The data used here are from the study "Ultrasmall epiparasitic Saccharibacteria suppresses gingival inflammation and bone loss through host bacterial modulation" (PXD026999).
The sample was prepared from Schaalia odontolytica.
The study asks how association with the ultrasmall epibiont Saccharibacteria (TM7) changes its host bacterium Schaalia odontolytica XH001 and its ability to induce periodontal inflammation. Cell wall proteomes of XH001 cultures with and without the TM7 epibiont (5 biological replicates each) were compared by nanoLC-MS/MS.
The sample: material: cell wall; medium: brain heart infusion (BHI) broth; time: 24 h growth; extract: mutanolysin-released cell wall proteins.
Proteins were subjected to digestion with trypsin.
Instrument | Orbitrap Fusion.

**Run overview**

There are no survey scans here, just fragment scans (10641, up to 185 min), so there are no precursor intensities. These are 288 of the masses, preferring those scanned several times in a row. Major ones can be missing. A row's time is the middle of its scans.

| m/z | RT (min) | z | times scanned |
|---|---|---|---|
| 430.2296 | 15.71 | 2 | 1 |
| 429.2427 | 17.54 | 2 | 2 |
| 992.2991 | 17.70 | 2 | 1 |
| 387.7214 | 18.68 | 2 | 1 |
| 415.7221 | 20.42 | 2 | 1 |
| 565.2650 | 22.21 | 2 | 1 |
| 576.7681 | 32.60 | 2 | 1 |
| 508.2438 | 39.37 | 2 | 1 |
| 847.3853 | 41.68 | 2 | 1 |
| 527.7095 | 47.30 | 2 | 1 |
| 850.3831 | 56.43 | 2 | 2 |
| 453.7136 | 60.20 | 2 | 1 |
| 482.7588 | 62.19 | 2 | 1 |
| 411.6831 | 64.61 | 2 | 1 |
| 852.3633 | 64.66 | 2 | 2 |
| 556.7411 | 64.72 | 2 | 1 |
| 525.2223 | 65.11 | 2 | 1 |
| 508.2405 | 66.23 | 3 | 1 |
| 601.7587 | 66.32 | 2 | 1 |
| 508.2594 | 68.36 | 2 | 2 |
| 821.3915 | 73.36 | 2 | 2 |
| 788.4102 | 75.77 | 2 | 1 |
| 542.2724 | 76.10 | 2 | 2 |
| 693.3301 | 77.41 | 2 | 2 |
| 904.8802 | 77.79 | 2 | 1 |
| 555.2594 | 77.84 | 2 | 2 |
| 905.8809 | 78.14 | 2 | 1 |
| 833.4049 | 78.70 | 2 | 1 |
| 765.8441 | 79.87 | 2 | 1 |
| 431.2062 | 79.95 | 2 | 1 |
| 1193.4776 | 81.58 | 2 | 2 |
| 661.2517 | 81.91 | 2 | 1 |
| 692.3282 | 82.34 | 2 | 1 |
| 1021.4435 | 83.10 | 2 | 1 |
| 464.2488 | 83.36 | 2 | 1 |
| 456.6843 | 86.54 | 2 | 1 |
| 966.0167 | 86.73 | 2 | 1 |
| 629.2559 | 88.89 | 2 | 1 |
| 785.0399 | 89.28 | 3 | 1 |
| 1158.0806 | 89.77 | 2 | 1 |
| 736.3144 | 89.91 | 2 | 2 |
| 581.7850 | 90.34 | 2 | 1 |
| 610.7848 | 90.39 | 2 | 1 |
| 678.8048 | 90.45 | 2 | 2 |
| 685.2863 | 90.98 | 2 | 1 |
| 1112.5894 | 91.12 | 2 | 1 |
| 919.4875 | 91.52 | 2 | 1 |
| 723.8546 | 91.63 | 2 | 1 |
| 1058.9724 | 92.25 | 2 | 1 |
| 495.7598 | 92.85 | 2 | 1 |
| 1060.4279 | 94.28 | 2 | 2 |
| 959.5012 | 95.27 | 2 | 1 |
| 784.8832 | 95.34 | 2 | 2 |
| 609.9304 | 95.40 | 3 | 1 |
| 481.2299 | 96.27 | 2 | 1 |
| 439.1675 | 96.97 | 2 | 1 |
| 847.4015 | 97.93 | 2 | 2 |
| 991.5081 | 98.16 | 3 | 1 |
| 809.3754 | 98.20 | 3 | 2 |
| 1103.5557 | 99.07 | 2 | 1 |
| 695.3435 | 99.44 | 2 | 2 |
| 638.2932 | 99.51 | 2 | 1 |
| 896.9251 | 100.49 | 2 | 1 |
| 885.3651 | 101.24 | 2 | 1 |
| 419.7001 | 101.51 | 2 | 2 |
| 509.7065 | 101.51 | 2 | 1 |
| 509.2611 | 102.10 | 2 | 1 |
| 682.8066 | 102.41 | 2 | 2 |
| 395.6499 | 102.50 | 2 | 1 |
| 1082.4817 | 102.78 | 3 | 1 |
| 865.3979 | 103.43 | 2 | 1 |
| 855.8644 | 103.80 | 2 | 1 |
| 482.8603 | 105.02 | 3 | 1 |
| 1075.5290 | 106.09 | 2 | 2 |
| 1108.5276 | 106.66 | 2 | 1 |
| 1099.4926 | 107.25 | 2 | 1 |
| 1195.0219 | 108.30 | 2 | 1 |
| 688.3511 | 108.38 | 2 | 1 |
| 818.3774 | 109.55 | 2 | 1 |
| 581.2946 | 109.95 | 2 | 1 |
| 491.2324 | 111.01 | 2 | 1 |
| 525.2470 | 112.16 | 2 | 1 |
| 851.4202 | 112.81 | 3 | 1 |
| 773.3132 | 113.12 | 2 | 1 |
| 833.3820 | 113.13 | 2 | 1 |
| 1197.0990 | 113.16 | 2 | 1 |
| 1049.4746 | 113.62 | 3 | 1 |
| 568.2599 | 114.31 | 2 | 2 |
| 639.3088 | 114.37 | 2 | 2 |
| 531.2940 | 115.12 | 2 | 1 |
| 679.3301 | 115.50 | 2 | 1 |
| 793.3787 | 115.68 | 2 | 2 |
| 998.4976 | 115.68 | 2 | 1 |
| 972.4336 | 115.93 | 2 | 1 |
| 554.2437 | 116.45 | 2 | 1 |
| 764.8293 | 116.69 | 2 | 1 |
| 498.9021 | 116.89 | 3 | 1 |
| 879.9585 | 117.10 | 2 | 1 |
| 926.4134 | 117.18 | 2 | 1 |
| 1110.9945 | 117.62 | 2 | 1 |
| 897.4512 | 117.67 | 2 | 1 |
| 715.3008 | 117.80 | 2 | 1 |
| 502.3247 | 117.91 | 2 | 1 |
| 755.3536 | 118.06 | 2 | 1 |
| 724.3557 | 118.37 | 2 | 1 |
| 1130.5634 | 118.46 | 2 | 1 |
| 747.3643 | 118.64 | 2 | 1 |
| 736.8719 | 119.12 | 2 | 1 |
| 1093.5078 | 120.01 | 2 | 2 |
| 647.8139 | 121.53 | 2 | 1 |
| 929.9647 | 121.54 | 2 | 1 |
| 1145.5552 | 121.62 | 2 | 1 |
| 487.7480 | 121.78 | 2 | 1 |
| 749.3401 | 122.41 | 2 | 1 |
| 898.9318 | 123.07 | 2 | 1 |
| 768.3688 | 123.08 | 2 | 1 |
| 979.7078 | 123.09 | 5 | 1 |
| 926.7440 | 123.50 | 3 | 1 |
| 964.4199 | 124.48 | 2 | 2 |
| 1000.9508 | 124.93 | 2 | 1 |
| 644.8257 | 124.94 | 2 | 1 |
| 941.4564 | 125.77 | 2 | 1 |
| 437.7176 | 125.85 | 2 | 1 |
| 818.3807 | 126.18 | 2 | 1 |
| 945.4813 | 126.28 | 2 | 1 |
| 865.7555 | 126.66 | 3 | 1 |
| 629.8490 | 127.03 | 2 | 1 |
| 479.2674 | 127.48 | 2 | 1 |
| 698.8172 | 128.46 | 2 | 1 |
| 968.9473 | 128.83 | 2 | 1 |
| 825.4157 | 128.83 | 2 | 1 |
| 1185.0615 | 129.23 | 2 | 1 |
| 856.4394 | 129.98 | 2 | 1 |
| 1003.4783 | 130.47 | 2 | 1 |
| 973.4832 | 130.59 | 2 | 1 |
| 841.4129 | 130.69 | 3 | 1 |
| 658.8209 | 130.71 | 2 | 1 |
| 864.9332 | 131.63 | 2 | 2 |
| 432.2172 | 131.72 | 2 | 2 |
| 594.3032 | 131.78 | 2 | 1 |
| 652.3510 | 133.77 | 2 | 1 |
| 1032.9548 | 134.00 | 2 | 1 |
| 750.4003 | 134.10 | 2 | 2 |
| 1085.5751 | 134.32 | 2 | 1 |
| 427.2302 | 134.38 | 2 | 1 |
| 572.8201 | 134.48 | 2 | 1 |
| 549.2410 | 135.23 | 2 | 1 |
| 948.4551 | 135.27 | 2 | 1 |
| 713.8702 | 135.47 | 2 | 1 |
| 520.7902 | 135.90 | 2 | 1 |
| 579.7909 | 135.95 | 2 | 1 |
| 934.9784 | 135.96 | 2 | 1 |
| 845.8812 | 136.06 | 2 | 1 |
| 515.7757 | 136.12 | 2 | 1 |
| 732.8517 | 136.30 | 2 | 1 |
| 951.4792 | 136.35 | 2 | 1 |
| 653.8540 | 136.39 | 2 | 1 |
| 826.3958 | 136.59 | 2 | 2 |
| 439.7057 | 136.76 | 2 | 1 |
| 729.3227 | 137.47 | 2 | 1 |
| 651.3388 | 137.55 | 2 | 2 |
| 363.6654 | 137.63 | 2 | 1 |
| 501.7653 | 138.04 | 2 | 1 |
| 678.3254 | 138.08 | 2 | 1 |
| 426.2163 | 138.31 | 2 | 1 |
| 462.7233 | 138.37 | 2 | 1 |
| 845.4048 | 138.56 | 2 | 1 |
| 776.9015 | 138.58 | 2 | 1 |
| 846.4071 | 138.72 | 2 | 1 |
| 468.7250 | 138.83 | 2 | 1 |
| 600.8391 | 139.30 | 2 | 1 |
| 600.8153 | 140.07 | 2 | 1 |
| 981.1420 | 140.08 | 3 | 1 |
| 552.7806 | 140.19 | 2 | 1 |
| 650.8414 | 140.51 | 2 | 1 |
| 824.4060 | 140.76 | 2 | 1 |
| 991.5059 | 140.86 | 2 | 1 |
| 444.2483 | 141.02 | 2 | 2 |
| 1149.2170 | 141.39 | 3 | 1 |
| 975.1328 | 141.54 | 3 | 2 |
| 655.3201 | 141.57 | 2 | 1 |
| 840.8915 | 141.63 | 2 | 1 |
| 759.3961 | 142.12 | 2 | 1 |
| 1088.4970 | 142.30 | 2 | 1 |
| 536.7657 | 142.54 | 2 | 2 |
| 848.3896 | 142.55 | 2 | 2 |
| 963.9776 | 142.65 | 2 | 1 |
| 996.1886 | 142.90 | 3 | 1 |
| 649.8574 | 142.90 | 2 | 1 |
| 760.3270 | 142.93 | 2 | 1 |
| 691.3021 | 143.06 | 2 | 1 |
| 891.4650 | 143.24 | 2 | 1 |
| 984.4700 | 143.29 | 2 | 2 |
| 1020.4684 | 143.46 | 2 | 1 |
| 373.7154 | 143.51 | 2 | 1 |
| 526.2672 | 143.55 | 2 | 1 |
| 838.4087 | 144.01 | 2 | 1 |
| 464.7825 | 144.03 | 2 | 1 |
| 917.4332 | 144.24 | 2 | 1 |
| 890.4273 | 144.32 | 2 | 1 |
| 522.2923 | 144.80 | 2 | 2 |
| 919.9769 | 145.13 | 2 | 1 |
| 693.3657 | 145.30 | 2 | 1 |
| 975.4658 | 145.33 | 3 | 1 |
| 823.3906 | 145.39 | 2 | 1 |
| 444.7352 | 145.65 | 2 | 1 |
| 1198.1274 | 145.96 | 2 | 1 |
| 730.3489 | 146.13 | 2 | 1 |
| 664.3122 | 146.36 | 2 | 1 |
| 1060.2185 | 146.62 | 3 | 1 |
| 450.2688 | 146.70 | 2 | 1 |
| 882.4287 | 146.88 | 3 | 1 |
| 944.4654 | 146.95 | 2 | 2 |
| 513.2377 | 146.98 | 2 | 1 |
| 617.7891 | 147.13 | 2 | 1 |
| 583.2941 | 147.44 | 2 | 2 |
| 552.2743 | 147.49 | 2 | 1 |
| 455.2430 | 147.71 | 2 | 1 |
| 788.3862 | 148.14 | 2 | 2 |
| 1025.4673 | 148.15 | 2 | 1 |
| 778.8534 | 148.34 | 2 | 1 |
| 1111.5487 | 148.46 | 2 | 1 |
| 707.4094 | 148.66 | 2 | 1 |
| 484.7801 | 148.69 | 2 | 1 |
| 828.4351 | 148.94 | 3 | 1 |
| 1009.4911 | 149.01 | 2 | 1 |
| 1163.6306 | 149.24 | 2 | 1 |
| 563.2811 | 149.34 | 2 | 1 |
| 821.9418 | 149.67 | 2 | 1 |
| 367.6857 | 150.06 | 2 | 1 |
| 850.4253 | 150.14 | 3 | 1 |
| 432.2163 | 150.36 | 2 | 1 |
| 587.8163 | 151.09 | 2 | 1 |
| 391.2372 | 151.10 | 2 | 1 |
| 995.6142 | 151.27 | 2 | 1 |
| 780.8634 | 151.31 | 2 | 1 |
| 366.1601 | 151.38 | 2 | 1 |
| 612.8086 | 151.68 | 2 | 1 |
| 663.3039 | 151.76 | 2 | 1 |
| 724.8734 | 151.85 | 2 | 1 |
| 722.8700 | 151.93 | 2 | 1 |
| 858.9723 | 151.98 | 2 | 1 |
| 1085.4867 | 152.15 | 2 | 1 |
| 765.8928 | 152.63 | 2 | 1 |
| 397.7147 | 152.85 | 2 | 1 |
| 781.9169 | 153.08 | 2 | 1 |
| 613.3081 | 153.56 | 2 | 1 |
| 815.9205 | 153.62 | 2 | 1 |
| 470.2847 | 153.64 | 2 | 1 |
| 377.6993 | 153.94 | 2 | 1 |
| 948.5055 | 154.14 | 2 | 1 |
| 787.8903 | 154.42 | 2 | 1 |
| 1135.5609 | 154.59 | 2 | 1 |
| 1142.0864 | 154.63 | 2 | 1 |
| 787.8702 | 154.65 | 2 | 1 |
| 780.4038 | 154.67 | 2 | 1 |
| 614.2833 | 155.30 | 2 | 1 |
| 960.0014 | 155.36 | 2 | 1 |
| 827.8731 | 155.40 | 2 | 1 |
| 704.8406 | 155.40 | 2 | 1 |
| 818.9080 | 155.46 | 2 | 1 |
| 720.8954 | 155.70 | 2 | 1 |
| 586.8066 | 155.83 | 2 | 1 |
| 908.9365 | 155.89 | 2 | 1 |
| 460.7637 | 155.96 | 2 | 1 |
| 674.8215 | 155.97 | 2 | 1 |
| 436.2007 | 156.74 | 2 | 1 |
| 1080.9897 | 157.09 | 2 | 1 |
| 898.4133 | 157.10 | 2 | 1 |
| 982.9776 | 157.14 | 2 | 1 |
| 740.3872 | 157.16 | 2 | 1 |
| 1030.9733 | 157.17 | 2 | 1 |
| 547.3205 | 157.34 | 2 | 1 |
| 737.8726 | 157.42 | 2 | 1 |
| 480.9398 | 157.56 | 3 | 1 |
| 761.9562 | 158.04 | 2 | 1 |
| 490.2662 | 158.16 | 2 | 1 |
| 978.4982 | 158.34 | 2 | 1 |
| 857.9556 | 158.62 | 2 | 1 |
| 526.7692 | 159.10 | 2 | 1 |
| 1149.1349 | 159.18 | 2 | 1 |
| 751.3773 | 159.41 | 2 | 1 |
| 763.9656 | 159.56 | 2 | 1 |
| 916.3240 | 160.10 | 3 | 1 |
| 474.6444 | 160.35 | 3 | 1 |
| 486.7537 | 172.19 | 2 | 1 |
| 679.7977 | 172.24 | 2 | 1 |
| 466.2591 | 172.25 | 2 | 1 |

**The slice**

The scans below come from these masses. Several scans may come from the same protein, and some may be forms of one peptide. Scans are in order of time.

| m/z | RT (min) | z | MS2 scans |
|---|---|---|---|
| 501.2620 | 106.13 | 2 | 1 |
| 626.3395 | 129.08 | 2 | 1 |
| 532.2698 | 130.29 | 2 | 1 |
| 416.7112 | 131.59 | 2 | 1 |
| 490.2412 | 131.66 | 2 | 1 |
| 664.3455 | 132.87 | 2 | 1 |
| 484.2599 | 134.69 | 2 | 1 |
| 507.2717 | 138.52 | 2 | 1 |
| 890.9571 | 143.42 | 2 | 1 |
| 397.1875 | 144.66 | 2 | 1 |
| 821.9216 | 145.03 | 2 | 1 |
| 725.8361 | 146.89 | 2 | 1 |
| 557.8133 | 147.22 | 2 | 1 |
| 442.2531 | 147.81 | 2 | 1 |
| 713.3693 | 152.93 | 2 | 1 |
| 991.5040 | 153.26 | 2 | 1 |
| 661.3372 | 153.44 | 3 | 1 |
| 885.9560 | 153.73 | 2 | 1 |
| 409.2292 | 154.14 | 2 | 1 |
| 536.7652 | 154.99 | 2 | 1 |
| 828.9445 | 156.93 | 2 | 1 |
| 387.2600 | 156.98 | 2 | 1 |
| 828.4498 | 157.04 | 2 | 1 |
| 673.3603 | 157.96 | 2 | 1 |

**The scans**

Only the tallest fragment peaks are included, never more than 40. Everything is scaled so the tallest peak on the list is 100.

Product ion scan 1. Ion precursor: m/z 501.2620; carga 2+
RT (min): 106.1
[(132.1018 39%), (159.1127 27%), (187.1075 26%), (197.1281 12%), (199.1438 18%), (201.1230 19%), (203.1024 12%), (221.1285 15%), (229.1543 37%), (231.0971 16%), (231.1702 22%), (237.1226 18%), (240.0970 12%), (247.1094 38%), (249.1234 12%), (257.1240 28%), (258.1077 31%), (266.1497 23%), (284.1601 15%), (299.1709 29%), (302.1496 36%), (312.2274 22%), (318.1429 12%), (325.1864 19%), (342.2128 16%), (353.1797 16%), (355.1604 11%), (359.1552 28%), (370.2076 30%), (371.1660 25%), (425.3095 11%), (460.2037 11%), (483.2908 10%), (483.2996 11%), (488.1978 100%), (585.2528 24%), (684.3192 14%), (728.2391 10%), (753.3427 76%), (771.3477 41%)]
Labelled peaks: 132.1018 y1 | 231.1702 y2 | 231.0971 b2 | 359.1552 b3 | 488.1978 b4 | 585.2528 b5 | 684.3192 b6 | 771.3477 b7 | 753.3427 b7-H2O | 203.1024 a2 | 460.2037 a4 | 266.1497 internal PVS-H2O | 284.1601 internal PVS | 355.1604 internal QEP
Possible peptides:
1. TEQEPVSVL, probability 0.99

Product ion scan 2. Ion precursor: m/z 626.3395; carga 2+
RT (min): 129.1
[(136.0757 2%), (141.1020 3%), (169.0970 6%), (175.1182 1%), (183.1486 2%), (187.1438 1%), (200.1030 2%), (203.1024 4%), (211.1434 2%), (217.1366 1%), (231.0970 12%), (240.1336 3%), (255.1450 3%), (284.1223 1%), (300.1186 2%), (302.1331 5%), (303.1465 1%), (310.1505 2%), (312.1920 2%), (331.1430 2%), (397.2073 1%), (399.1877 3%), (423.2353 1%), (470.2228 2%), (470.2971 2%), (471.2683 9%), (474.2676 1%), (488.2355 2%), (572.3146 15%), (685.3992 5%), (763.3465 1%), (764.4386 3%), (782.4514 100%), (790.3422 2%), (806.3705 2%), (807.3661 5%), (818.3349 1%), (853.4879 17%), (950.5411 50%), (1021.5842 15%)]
Labelled peaks: 175.1182 y1 | 471.2683 y4 | 572.3146 y5 | 685.3992 y6 | 782.4514 y7 | 853.4879 y8 | 950.5411 y9 | 1021.5842 y10 | 231.0970 b2 | 302.1331 b3 | 399.1877 b4 | 470.2228 b5 | 764.4386 y7-H2O | 284.1223 b3-H2O | 203.1024 a2 | 141.1020 internal AP-CO | 169.0970 internal AP | 183.1486 internal PI-CO | 200.1030 internal AQ | 211.1434 internal PI | 240.1336 internal APA | 312.1920 internal PIT
Possible peptides:
1. TEAPAPITPAQR, probability 0.99

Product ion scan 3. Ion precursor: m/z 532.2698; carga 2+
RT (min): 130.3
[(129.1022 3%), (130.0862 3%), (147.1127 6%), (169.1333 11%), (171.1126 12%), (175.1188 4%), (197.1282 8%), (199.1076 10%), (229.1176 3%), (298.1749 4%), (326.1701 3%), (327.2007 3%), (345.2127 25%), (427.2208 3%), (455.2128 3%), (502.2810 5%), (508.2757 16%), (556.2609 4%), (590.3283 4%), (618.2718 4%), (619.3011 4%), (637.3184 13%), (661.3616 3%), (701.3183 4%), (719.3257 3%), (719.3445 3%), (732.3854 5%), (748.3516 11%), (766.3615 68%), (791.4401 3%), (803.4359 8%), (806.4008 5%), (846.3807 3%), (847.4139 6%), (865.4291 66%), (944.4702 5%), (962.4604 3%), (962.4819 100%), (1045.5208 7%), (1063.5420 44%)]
Labelled peaks: 147.1127 y1 | 345.2127 y3 | 508.2757 y4 | 637.3184 y5 | 766.3615 y6 | 865.4291 y7 | 962.4819 y8 | 199.1076 b2 | 298.1749 b3 | 427.2208 b4 | 556.2609 b5 | 719.3257 b6 | 129.1022 y1-H2O | 130.0862 y1-NH3 | 327.2007 y3-H2O | 748.3516 y6-H2O | 847.4139 y7-H2O | 944.4702 y8-H2O | 701.3183 b6-H2O | 171.1126 a2 | 169.1333 internal PV-CO | 197.1282 internal PV | 229.1176 internal VE | 326.1701 internal PVE | 455.2128 internal PVEE | 618.2718 internal PVEEY
Possible peptides:
1. TPVEEYPTK, probability 0.99

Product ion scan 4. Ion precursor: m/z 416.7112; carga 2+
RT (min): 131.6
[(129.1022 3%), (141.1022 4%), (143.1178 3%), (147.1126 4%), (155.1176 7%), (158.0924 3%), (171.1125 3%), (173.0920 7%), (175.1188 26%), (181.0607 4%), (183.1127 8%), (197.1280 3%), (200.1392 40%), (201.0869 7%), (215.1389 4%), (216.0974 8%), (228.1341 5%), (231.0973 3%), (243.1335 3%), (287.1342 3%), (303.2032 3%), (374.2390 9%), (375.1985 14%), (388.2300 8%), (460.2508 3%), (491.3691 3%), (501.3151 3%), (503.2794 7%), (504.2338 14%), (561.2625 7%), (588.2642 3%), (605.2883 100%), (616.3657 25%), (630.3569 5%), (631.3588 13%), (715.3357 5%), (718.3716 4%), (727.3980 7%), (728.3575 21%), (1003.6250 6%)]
Labelled peaks: 175.1188 y1 | 375.1985 y3 | 605.2883 y5 | 718.3716 y6 | 228.1341 b2 | 158.0924 y1-NH3 | 287.1342 y2-NH3 | 588.2642 y5-NH3 | 200.1392 a2 | 173.0920 internal EA-CO | 197.1280 internal IT-H2O | 201.0869 internal EA | 215.1389 internal IT | 231.0973 internal TE
Possible peptides:
1. NITEAER, probability 0.98

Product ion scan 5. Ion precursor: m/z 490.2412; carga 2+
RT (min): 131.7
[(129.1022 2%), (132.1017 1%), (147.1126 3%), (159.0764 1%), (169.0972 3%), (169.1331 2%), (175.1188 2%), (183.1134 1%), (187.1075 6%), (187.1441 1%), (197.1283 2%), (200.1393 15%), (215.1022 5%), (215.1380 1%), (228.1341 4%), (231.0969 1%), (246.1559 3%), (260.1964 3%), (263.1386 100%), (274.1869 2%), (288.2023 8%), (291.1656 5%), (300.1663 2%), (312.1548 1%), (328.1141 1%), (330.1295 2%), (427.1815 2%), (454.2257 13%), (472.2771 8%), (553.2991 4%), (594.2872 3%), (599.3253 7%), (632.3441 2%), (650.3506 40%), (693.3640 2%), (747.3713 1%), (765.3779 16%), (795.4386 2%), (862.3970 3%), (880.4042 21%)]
Labelled peaks: 147.1126 y1 | 291.1656 y3 | 454.2257 y4 | 553.2991 y5 | 650.3506 y6 | 765.3779 y7 | 880.4042 y8 | 215.1022 b2 | 330.1295 b3 | 427.1815 b4 | 129.1022 y1-H2O | 632.3441 y6-H2O | 747.3713 y7-H2O | 862.3970 y8-H2O | 187.1075 a2 | 169.1331 internal PV-CO | 197.1283 internal PV | 263.1386 internal VY | 312.1548 internal DPV | 328.1141 internal DDP
Possible peptides:
1. VDDPVYGSK, probability 0.99

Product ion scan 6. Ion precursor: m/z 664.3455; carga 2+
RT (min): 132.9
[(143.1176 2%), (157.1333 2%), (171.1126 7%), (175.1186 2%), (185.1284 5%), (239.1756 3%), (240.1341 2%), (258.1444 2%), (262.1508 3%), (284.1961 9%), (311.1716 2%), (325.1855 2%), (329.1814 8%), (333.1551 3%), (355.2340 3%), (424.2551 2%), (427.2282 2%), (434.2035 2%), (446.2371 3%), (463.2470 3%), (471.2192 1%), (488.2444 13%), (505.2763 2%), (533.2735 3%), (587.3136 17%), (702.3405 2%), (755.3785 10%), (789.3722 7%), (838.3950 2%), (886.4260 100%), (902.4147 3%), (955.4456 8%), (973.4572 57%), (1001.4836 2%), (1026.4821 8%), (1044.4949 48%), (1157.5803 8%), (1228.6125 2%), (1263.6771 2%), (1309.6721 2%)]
Labelled peaks: 175.1186 y1 | 755.3785 y8 | 902.4147 y9 | 1001.4836 y10 | 1228.6125 y13
Possible peptides:
1. VGAVVM[+15.9949]PGGGSQPR, probability 0.45
2. VAGVVM[+15.9949]PGGGSQPR, probability 0.15
These differ by one swap of neighbours.

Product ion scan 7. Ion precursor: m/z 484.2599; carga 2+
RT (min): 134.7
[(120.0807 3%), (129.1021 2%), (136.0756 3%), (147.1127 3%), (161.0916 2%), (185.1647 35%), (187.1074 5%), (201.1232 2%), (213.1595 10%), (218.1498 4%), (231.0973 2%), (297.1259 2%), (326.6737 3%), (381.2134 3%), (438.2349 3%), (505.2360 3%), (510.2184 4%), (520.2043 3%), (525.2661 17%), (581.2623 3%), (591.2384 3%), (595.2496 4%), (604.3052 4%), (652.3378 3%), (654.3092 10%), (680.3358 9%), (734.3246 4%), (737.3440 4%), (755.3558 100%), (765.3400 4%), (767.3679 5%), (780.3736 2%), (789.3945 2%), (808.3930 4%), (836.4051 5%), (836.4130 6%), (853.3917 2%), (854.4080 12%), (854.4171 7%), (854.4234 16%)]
Labelled peaks: 147.1127 y1 | 218.1498 y2 | 381.2134 y3 | 438.2349 y4 | 525.2661 y5 | 654.3092 y6 | 755.3558 y7 | 854.4234 y8 | 213.1595 b2 | 129.1021 y1-H2O | 201.1232 y2-NH3 | 737.3440 y7-H2O | 836.4130 y8-H2O | 185.1647 a2 | 231.0973 internal TE | 136.0756 imm(Y)
Possible peptides:
1. IVTESGYAK, probability 0.99

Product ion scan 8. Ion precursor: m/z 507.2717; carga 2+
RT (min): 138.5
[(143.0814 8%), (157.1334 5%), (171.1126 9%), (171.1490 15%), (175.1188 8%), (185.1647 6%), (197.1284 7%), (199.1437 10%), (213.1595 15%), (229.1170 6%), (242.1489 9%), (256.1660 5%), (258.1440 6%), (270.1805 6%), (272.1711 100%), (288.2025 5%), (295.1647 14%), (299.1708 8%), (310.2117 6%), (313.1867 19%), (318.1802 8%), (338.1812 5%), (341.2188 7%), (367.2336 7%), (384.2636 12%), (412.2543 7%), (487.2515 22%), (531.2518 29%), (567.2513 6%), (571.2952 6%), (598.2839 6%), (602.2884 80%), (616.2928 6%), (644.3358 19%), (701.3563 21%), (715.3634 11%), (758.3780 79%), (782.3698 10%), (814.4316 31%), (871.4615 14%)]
Labelled peaks: 175.1188 y1 | 272.1711 y2 | 531.2518 y5 | 602.2884 y6 | 701.3563 y7 | 758.3780 y8 | 871.4615 y9 | 143.0814 b2 | 256.1660 b3 | 313.1867 b4 | 412.2543 b5 | 171.1126 internal LG | 242.1489 internal ALG | 270.1805 internal LGV | 341.2188 internal ALGV
Possible peptides:
1. AALGVAGSDPR, probability 0.99

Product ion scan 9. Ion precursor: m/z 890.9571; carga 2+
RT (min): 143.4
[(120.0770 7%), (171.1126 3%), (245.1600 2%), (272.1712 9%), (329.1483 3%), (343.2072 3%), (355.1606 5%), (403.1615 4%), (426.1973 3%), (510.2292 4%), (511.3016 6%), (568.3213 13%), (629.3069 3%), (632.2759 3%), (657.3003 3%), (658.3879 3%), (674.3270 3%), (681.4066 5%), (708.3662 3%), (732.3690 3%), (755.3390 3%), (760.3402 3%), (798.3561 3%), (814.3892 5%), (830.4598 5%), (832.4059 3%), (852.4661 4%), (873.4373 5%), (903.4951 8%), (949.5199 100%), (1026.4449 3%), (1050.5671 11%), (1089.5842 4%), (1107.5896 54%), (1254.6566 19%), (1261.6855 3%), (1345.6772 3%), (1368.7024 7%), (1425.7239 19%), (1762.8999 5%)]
Labelled peaks: 272.1712 y2 | 343.2072 y3 | 511.3016 y5 | 568.3213 y6 | 681.4066 y7 | 852.4661 y9 | 949.5199 y10 | 1050.5671 y11 | 1107.5896 y12 | 1254.6566 y13 | 1368.7024 y14 | 1425.7239 y15 | 171.1126 b2 | 674.3270 b7 | 1089.5842 y12-H2O | 510.2292 b6-NH3 | 657.3003 b7-NH3 | 814.3892 b9-H2O
Possible peptides:
1. VAGQGNFGTPGNLGPAAPR, probability 0.99

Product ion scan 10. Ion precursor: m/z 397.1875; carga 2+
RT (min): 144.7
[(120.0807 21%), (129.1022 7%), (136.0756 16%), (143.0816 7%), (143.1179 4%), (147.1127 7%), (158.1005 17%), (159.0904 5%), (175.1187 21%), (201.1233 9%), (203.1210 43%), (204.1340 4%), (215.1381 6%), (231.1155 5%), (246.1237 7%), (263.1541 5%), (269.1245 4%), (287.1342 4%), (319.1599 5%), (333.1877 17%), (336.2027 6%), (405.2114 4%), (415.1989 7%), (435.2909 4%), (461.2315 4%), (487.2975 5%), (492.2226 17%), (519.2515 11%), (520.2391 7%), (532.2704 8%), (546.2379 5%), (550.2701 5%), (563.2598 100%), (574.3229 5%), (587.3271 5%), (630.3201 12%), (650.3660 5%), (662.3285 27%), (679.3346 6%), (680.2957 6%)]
Labelled peaks: 175.1187 y1 | 492.2226 y4 | 563.2598 y5 | 662.3285 y6 | 231.1155 b2 | 287.1342 y2-NH3 | 546.2379 y5-NH3 | 203.1210 a2
Possible peptides:
1. MVAGMER, probability 0.98

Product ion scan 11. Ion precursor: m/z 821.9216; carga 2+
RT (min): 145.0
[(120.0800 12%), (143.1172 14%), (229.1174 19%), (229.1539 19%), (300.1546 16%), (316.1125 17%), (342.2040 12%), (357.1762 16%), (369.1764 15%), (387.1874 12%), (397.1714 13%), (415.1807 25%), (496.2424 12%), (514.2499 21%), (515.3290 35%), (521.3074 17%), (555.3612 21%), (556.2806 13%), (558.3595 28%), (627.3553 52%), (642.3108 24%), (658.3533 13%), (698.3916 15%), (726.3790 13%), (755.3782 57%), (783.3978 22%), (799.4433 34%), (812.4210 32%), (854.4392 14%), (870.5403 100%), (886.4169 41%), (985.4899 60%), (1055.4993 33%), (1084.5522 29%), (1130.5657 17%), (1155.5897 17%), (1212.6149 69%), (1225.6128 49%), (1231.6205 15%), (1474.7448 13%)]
Labelled peaks: 755.3782 y8 | 886.4169 y9 | 985.4899 y10 | 1084.5522 y11 | 1155.5897 y12 | 1212.6149 y13 | 1474.7448 y15 | 658.3533 b7
Possible peptides:
1. APYVGAVVMPGGGSQPR, probability 0.90

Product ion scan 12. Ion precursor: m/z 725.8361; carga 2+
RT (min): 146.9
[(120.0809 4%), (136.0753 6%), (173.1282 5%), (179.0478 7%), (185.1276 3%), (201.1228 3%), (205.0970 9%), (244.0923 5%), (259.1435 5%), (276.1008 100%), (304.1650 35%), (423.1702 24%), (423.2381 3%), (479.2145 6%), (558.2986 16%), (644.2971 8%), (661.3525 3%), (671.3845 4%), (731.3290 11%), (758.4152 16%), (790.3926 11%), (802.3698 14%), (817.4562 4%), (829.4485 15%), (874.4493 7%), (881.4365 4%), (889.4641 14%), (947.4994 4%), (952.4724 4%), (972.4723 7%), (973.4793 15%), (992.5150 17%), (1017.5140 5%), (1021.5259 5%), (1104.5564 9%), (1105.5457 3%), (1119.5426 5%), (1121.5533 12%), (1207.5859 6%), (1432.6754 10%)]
Labelled peaks: 644.2971 y6 | 731.3290 y7 | 802.3698 y8 | 972.4723 y10 | 1119.5426 y11 | 244.0923 b2 | 120.0809 imm(F) | 973.4793 y10 iso1
Possible peptides:
1. NESFGLASPDEAGR selected as M+1, probability 0.90

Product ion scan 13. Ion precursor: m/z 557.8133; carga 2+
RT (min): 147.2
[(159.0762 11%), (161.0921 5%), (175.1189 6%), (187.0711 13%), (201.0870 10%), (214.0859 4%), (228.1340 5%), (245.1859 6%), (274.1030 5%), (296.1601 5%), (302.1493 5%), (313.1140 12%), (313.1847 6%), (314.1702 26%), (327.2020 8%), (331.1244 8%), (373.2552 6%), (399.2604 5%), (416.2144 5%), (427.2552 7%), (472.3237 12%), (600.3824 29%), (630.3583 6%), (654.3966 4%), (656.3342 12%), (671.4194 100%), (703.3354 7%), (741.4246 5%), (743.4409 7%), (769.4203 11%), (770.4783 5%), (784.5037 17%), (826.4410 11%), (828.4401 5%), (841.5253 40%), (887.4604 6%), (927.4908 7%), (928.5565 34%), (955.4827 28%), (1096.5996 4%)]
Labelled peaks: 175.1189 y1 | 373.2552 y3 | 472.3237 y4 | 600.3824 y5 | 671.4194 y6 | 784.5037 y7 | 841.5253 y8 | 928.5565 y9 | 187.0711 b2 | 274.1030 b3 | 331.1244 b4 | 654.3966 y6-NH3 | 313.1140 b4-H2O | 159.0762 a2 | 228.1340 internal QV | 313.1847 internal IAQ | 327.2020 internal QVV
Possible peptides:
1. DASGIAQVVVR, probability 0.99

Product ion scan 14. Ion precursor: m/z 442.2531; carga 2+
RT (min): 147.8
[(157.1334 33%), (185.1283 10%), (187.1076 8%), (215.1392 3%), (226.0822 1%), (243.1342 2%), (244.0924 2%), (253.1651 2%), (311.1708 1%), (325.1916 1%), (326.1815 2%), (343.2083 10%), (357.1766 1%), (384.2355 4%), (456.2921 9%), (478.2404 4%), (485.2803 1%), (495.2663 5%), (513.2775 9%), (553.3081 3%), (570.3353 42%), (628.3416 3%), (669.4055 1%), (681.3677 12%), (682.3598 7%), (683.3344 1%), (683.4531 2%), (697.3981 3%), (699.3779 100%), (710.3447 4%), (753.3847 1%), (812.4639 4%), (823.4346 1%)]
Labelled peaks: 187.1076 y2 | 343.2083 y3 | 456.2921 y4 | 570.3353 y5 | 699.3779 y6 | 812.4639 y7 | 185.1283 b2 | 697.3981 b6 | 326.1815 y3-NH3 | 553.3081 y5-NH3 | 681.3677 y6-H2O | 157.1334 a2 | 669.4055 a6 | 215.1392 internal LE-CO | 226.0822 internal EN-H2O | 243.1342 internal LE | 244.0924 internal EN | 357.1766 internal LEN | 384.2355 internal NIR | 513.2775 internal ENIR
Possible peptides:
1. ALENIRPA, probability 0.99

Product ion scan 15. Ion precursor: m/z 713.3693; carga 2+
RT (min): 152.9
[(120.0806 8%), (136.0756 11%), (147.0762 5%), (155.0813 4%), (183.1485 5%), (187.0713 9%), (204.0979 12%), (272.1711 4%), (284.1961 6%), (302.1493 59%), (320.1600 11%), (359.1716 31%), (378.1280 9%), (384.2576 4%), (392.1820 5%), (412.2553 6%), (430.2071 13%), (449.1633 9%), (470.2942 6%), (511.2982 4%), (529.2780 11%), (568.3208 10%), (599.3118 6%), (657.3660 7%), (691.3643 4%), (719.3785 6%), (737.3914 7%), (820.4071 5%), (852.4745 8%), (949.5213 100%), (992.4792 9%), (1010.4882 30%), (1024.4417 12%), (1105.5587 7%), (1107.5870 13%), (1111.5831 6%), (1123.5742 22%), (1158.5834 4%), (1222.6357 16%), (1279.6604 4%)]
Labelled peaks: 147.0762 y1 | 204.0979 y2 | 737.3914 b7 | 1010.4882 b10 | 1123.5742 b11 | 1222.6357 b12 | 1279.6604 b13 | 187.0713 y2-NH3 | 719.3785 b7-H2O | 992.4792 b10-H2O | 1105.5587 b11-H2O
Possible peptides:
1. THNIGTLGTDLVGQ, probability 0.90

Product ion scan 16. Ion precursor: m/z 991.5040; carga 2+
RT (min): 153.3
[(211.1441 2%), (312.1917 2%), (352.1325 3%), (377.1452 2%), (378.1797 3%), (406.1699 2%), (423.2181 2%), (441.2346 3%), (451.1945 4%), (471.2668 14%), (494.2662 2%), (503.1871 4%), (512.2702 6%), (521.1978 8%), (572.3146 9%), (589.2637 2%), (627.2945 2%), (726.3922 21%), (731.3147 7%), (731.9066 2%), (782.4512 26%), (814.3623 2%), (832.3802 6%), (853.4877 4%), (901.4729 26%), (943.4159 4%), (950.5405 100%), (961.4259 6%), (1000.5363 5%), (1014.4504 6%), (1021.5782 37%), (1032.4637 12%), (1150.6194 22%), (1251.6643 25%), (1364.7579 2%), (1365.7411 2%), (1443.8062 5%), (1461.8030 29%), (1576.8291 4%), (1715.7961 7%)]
Compared with scan 2, this peptide measures about 730.33 Da heavier. Shared peaks include that scan's y4, y5, y7, y8, y9 and y10. Moved by the same mass: that scan's b2 to 961.4259 (b10 here), b3 to 1032.4637 (b11 here).
Labelled peaks: 471.2668 y4 | 572.3146 y5 | 782.4512 y7 | 853.4877 y8 | 950.5405 y9 | 1021.5782 y10 | 1150.6194 y11 | 1251.6643 y12 | 1364.7579 y13 | 1461.8030 y14 | 1576.8291 y15 | 406.1699 b5 | 521.1978 b6 | 832.3802 b9 | 961.4259 b10 | 1032.4637 b11 | 1443.8062 y14-H2O | 503.1871 b6-H2O | 943.4159 b10-H2O | 1014.4504 b11-H2O | 378.1797 a5 | 211.1441 internal PL | 312.1917 internal PLT | 377.1452 internal GGFD | 441.2346 internal PLTE | 512.2702 internal PLTEA
Possible peptides:
1. SGGGFDPLTEAPAPITPAQR, probability 0.99

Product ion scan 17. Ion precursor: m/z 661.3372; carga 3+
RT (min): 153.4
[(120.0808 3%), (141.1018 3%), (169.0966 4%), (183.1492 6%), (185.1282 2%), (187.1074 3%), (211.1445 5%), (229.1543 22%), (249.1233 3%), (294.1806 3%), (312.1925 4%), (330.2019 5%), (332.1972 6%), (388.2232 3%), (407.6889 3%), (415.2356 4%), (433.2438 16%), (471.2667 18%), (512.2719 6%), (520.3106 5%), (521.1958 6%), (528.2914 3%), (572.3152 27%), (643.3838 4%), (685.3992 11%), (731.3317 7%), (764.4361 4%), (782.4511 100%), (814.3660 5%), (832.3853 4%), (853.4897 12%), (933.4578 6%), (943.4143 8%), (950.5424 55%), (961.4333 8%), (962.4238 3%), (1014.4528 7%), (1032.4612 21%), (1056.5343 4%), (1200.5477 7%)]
The same neutral mass as scan 16, at another charge and at about the same time. Recurring here: that scan's b9, b10, b11, y4, y5, y7, y8 and y9.
Labelled peaks: 471.2667 y4 | 572.3152 y5 | 685.3992 y6 | 782.4511 y7 | 853.4897 y8 | 950.5424 y9 | 521.1958 b6 | 731.3317 b8 | 832.3853 b9 | 961.4333 b10 | 1032.4612 b11 | 1200.5477 b13 | 764.4361 y7-H2O | 814.3660 b9-H2O | 943.4143 b10-H2O | 1014.4528 b11-H2O | 141.1018 internal AP-CO | 169.0966 internal AP | 183.1492 internal PL-CO | 211.1445 internal PL | 294.1806 internal PLT-H2O | 312.1925 internal PLT | 512.2719 internal PLTEA | 120.0808 imm(F)
Possible peptides:
1. SGGGFDPLTEAPAPITPAQR, probability 0.99

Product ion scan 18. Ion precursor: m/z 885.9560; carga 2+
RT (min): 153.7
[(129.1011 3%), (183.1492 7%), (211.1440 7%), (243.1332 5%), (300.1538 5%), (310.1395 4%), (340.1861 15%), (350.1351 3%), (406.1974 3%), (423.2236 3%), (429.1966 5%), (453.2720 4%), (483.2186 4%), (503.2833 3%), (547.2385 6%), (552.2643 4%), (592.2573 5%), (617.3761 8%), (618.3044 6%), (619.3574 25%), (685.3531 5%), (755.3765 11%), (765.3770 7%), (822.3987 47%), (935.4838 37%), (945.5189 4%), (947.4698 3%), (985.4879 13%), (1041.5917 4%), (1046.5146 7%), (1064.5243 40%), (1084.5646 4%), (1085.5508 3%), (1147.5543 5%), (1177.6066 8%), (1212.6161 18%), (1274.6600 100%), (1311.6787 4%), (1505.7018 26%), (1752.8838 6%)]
Against scan 11, the neutral mass is about 128.07 Da heavier. Recurring here: that scan's y8, y10, y11 and y13.
Labelled peaks: 755.3765 y8 | 985.4879 y10 | 1084.5646 y11 | 1212.6161 y13 | 1311.6787 y14
Possible peptides:
1. QAPYVGAVVMPGGGSQPR, probability 0.55

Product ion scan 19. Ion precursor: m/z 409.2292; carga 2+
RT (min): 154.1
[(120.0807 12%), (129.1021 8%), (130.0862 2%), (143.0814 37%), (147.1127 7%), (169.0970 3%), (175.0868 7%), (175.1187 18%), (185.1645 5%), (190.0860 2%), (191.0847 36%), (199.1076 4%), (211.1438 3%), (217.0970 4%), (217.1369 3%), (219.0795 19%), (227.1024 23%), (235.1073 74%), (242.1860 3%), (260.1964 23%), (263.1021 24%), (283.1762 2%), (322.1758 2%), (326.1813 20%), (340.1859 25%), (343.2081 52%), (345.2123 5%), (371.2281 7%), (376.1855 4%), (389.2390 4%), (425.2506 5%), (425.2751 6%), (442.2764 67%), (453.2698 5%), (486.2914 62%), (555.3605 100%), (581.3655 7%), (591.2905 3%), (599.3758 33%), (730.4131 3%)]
Labelled peaks: 175.1187 y1 | 343.2081 y3 | 442.2764 y4 | 555.3605 y5 | 263.1021 b2 | 376.1855 b3 | 326.1813 y3-NH3 | 425.2506 y4-NH3 | 235.1073 a2 | 169.0970 internal PA | 120.0807 imm(F)
Possible peptides:
1. DFIVPAR, probability 0.85

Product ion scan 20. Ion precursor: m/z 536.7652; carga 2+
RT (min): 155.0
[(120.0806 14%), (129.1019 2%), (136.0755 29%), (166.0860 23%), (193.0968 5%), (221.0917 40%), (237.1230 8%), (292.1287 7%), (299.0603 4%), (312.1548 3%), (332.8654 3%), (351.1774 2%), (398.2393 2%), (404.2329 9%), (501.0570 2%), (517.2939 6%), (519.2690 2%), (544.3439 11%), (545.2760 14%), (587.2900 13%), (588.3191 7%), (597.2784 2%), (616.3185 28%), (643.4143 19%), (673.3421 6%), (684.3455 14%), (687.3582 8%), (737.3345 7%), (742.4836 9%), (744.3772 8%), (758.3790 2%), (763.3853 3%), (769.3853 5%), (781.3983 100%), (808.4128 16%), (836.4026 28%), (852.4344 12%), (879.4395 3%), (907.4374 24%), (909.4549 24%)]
Labelled peaks: 166.0860 y1 | 237.1230 y2 | 587.2900 y6 | 684.3455 y7 | 781.3983 y8 | 852.4344 y9 | 909.4549 y10 | 221.0917 b2 | 292.1287 b3 | 737.3345 b8 | 836.4026 b9 | 907.4374 b10 | 193.0968 a2 | 808.4128 a9 | 879.4395 a10 | 351.1774 internal HGGV | 519.2690 internal PHGGVA | 120.0806 imm(F) | 136.0755 imm(Y)
Possible peptides:
1. YGAPPHGGVAF, probability 0.99

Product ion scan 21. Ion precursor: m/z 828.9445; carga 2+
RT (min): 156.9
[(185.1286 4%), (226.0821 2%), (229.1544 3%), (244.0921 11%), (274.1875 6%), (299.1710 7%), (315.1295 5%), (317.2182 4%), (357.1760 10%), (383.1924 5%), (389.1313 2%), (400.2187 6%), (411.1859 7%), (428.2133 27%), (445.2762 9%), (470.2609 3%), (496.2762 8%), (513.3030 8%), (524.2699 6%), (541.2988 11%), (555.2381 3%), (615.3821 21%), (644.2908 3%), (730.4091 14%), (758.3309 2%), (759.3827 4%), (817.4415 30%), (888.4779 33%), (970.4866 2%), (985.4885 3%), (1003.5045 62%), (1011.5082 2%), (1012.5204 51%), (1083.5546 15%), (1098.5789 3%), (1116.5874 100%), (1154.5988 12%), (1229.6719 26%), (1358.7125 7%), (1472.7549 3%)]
Labelled peaks: 317.2182 y3 | 445.2762 y5 | 615.3821 y7 | 730.4091 y8 | 817.4415 y9 | 888.4779 y10 | 1003.5045 y11 | 1116.5874 y12 | 1229.6719 y13 | 1358.7125 y14 | 1472.7549 y15 | 185.1286 b2 | 299.1710 b3 | 428.2133 b4 | 541.2988 b5 | 229.1544 y2-NH3 | 400.2187 y9-H2O++ | 985.4885 y11-H2O | 1098.5789 y12-H2O | 411.1859 b4-NH3 | 524.2699 b5-NH3 | 513.3030 a5 | 226.0821 internal NE-H2O | 244.0921 internal NE | 315.1295 internal ANE | 357.1760 internal NEI | 389.1313 internal DASN[+0.9840] | 470.2609 internal NEIL
Possible peptides:
1. LANEILDASN[+0.9840]GLGAAVK, probability 0.99

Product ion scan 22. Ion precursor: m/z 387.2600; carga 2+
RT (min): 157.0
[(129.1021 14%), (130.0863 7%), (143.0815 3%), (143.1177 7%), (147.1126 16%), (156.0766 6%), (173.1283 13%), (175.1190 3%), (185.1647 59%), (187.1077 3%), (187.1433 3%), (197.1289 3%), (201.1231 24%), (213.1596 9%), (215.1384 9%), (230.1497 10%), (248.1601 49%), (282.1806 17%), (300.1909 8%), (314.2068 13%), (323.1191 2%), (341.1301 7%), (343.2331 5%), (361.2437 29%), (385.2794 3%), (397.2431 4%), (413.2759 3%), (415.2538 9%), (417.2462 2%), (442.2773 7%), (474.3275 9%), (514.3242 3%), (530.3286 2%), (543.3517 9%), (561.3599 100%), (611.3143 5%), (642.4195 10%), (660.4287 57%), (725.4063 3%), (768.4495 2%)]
Labelled peaks: 147.1126 y1 | 248.1601 y2 | 361.2437 y3 | 474.3275 y4 | 561.3599 y5 | 660.4287 y6 | 213.1596 b2 | 300.1909 b3 | 413.2759 b4 | 129.1021 y1-H2O | 130.0863 y1-NH3 | 230.1497 y2-H2O | 343.2331 y3-H2O | 543.3517 y5-H2O | 642.4195 y6-H2O | 282.1806 b3-H2O | 185.1647 a2 | 385.2794 a4 | 173.1283 internal SL-CO | 187.1077 internal VS | 187.1433 internal LT-CO | 197.1289 internal LT-H2O | 201.1231 internal SL | 215.1384 internal LT | 314.2068 internal SLL | 415.2538 internal SLLT
Possible peptides:
1. IVSLLTK, probability 0.99

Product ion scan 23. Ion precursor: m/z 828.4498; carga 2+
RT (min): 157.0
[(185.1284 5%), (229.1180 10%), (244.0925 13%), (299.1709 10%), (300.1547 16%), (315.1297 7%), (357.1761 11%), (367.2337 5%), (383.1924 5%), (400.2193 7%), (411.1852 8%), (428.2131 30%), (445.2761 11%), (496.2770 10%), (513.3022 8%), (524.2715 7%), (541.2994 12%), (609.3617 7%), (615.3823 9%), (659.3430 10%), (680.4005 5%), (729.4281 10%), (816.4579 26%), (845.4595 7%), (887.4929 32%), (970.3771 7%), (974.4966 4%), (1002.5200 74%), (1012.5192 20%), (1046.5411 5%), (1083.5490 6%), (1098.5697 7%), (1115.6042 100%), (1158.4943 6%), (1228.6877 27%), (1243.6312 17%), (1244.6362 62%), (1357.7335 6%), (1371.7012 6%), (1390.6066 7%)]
Compared with scan 21, this peptide measures about 0.99 Da lighter. Shared peaks include scan 21's b2, b3, b4, b5, y5 and y7. Shifted by that mass: scan 21's y8 to 729.4281, y9 to 816.4579, y10 to 887.4929, y11 to 1002.5200, y12 to 1115.6042.
Labelled peaks: 445.2761 y5 | 615.3823 y7 | 729.4281 y8 | 816.4579 y9 | 887.4929 y10 | 1002.5200 y11 | 1115.6042 y12 | 1228.6877 y13 | 1357.7335 y14 | 185.1284 b2 | 299.1709 b3 | 428.2131 b4 | 541.2994 b5 | 400.2193 y9-NH3++ | 1098.5697 y12-NH3 | 411.1852 b4-NH3 | 524.2715 b5-NH3 | 513.3022 a5 | 229.1180 internal LD | 244.0925 internal NE | 300.1547 internal LDA | 315.1297 internal ANE | 357.1761 internal NEI
Possible peptides:
1. LANEILDASNGLGAAVK, probability 0.99

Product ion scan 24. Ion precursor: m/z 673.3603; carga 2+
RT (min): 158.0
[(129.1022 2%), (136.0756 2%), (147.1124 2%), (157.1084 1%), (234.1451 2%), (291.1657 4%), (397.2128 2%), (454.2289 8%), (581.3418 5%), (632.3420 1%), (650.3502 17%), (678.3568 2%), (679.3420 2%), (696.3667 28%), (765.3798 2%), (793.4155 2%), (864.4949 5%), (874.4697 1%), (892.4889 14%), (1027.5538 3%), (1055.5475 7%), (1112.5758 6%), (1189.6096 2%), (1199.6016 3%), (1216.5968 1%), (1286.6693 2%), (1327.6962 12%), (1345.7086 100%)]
Compared with scan 5, this peptide measures about 366.24 Da heavier. Shared peaks include scan 5's y1, y3, y4, y6 and y7. Shifted by that mass: that scan's b2 to 581.3418 (b5 here), b3 to 696.3667 (b6 here), b4 to 793.4155 (b7 here).
Labelled peaks: 147.1124 y1 | 234.1451 y2 | 291.1657 y3 | 454.2289 y4 | 650.3502 y6 | 765.3798 y7 | 1189.6096 y11 | 581.3418 b5 | 696.3667 b6 | 793.4155 b7 | 397.2128 b7++ | 892.4889 b8 | 1055.5475 b9 | 1112.5758 b10 | 1199.6016 b11 | 129.1022 y1-H2O | 632.3420 y6-H2O | 678.3568 b6-H2O | 679.3420 b6-NH3 | 874.4697 b8-H2O | 864.4949 a8 | 1027.5538 a9 | 1345.7086 prec | 136.0756 imm(Y)
Possible peptides:
1. RPLVDDPVYGSK, probability 0.99

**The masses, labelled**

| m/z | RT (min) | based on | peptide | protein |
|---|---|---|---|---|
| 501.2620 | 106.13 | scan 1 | TEQEPVSVL | rpsG |
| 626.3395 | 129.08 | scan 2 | TEAPAPITPAQR | aspS |
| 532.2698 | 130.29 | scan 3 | TPVEEYPTK | gyrA |
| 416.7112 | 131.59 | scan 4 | NITEAER | aspS |
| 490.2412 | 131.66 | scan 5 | VDDPVYGSK | rpsG |
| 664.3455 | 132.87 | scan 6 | VGAVVM[+15.9949]PGGGSQPR (only a guess) | aspS, if the peptide is right |
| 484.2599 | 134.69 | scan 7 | IVTESGYAK | gyrA |
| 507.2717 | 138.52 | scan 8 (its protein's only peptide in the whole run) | AALGVAGSDPR | Membrane protein insertase YidC (A0A2I1HYC7) (rests on one peptide) |
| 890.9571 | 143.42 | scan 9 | VAGQGNFGTPGNLGPAAPR | gyrA |
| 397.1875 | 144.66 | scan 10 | MVAGMER | aspS |
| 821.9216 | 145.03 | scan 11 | APYVGAVVMPGGGSQPR | aspS |
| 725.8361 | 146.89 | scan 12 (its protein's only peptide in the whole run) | NESFGLASPDEAGR selected as M+1 | UDP-N-acetylglucosamine diphosphorylase (A0A0V8RY22) (rests on one peptide) |
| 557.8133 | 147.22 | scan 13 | DASGIAQVVVR | aspS |
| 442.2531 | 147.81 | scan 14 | ALENIRPA | rpsG |
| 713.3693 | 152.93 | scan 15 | THNIGTLGTDLVGQ | aspS |
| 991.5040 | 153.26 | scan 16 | SGGGFDPLTEAPAPITPAQR | aspS |
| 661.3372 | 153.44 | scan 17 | SGGGFDPLTEAPAPITPAQR | aspS |
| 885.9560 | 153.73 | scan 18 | QAPYVGAVVMPGGGSQPR (uncertain) | aspS, if the peptide is right |
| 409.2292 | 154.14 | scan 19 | DFIVPAR | aspS |
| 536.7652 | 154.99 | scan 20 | YGAPPHGGVAF | aspS |
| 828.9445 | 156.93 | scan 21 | LANEILDASN[+0.9840]GLGAAVK | rpsG |
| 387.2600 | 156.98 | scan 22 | IVSLLTK | aspS |
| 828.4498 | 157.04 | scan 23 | LANEILDASNGLGAAVK | rpsG |
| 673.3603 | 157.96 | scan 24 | RPLVDDPVYGSK | rpsG |

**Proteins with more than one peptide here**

- Scans 1, 5, 14, 21, 23 and 24: 5 peptides of Small ribosomal subunit protein uS7 (rpsG, A0A0V8RYG0). These scans cover residues 10-21, 54-62, 65-72 and 120-136 of its 156 residues.
- Scans 2, 4, 10, 11, 13, 15, 16, 17, 19, 20 and 22: 10 peptides of Aspartate--tRNA(Asp/Asn) ligase (aspS, A0A2X0VFB9). These scans cover residues 21-34, 58-68, 194-200, 221-227, 328-344, 380-386, 543-553, 558-564 and 577-596 of its 618 residues. Scans 6 and 18 may belong here too.
- Scans 3, 7 and 9: 3 peptides of DNA gyrase subunit A (gyrA, A0A0V8RYX9). These scans cover residues 113-131, 732-740 and 742-750 of its 876 residues.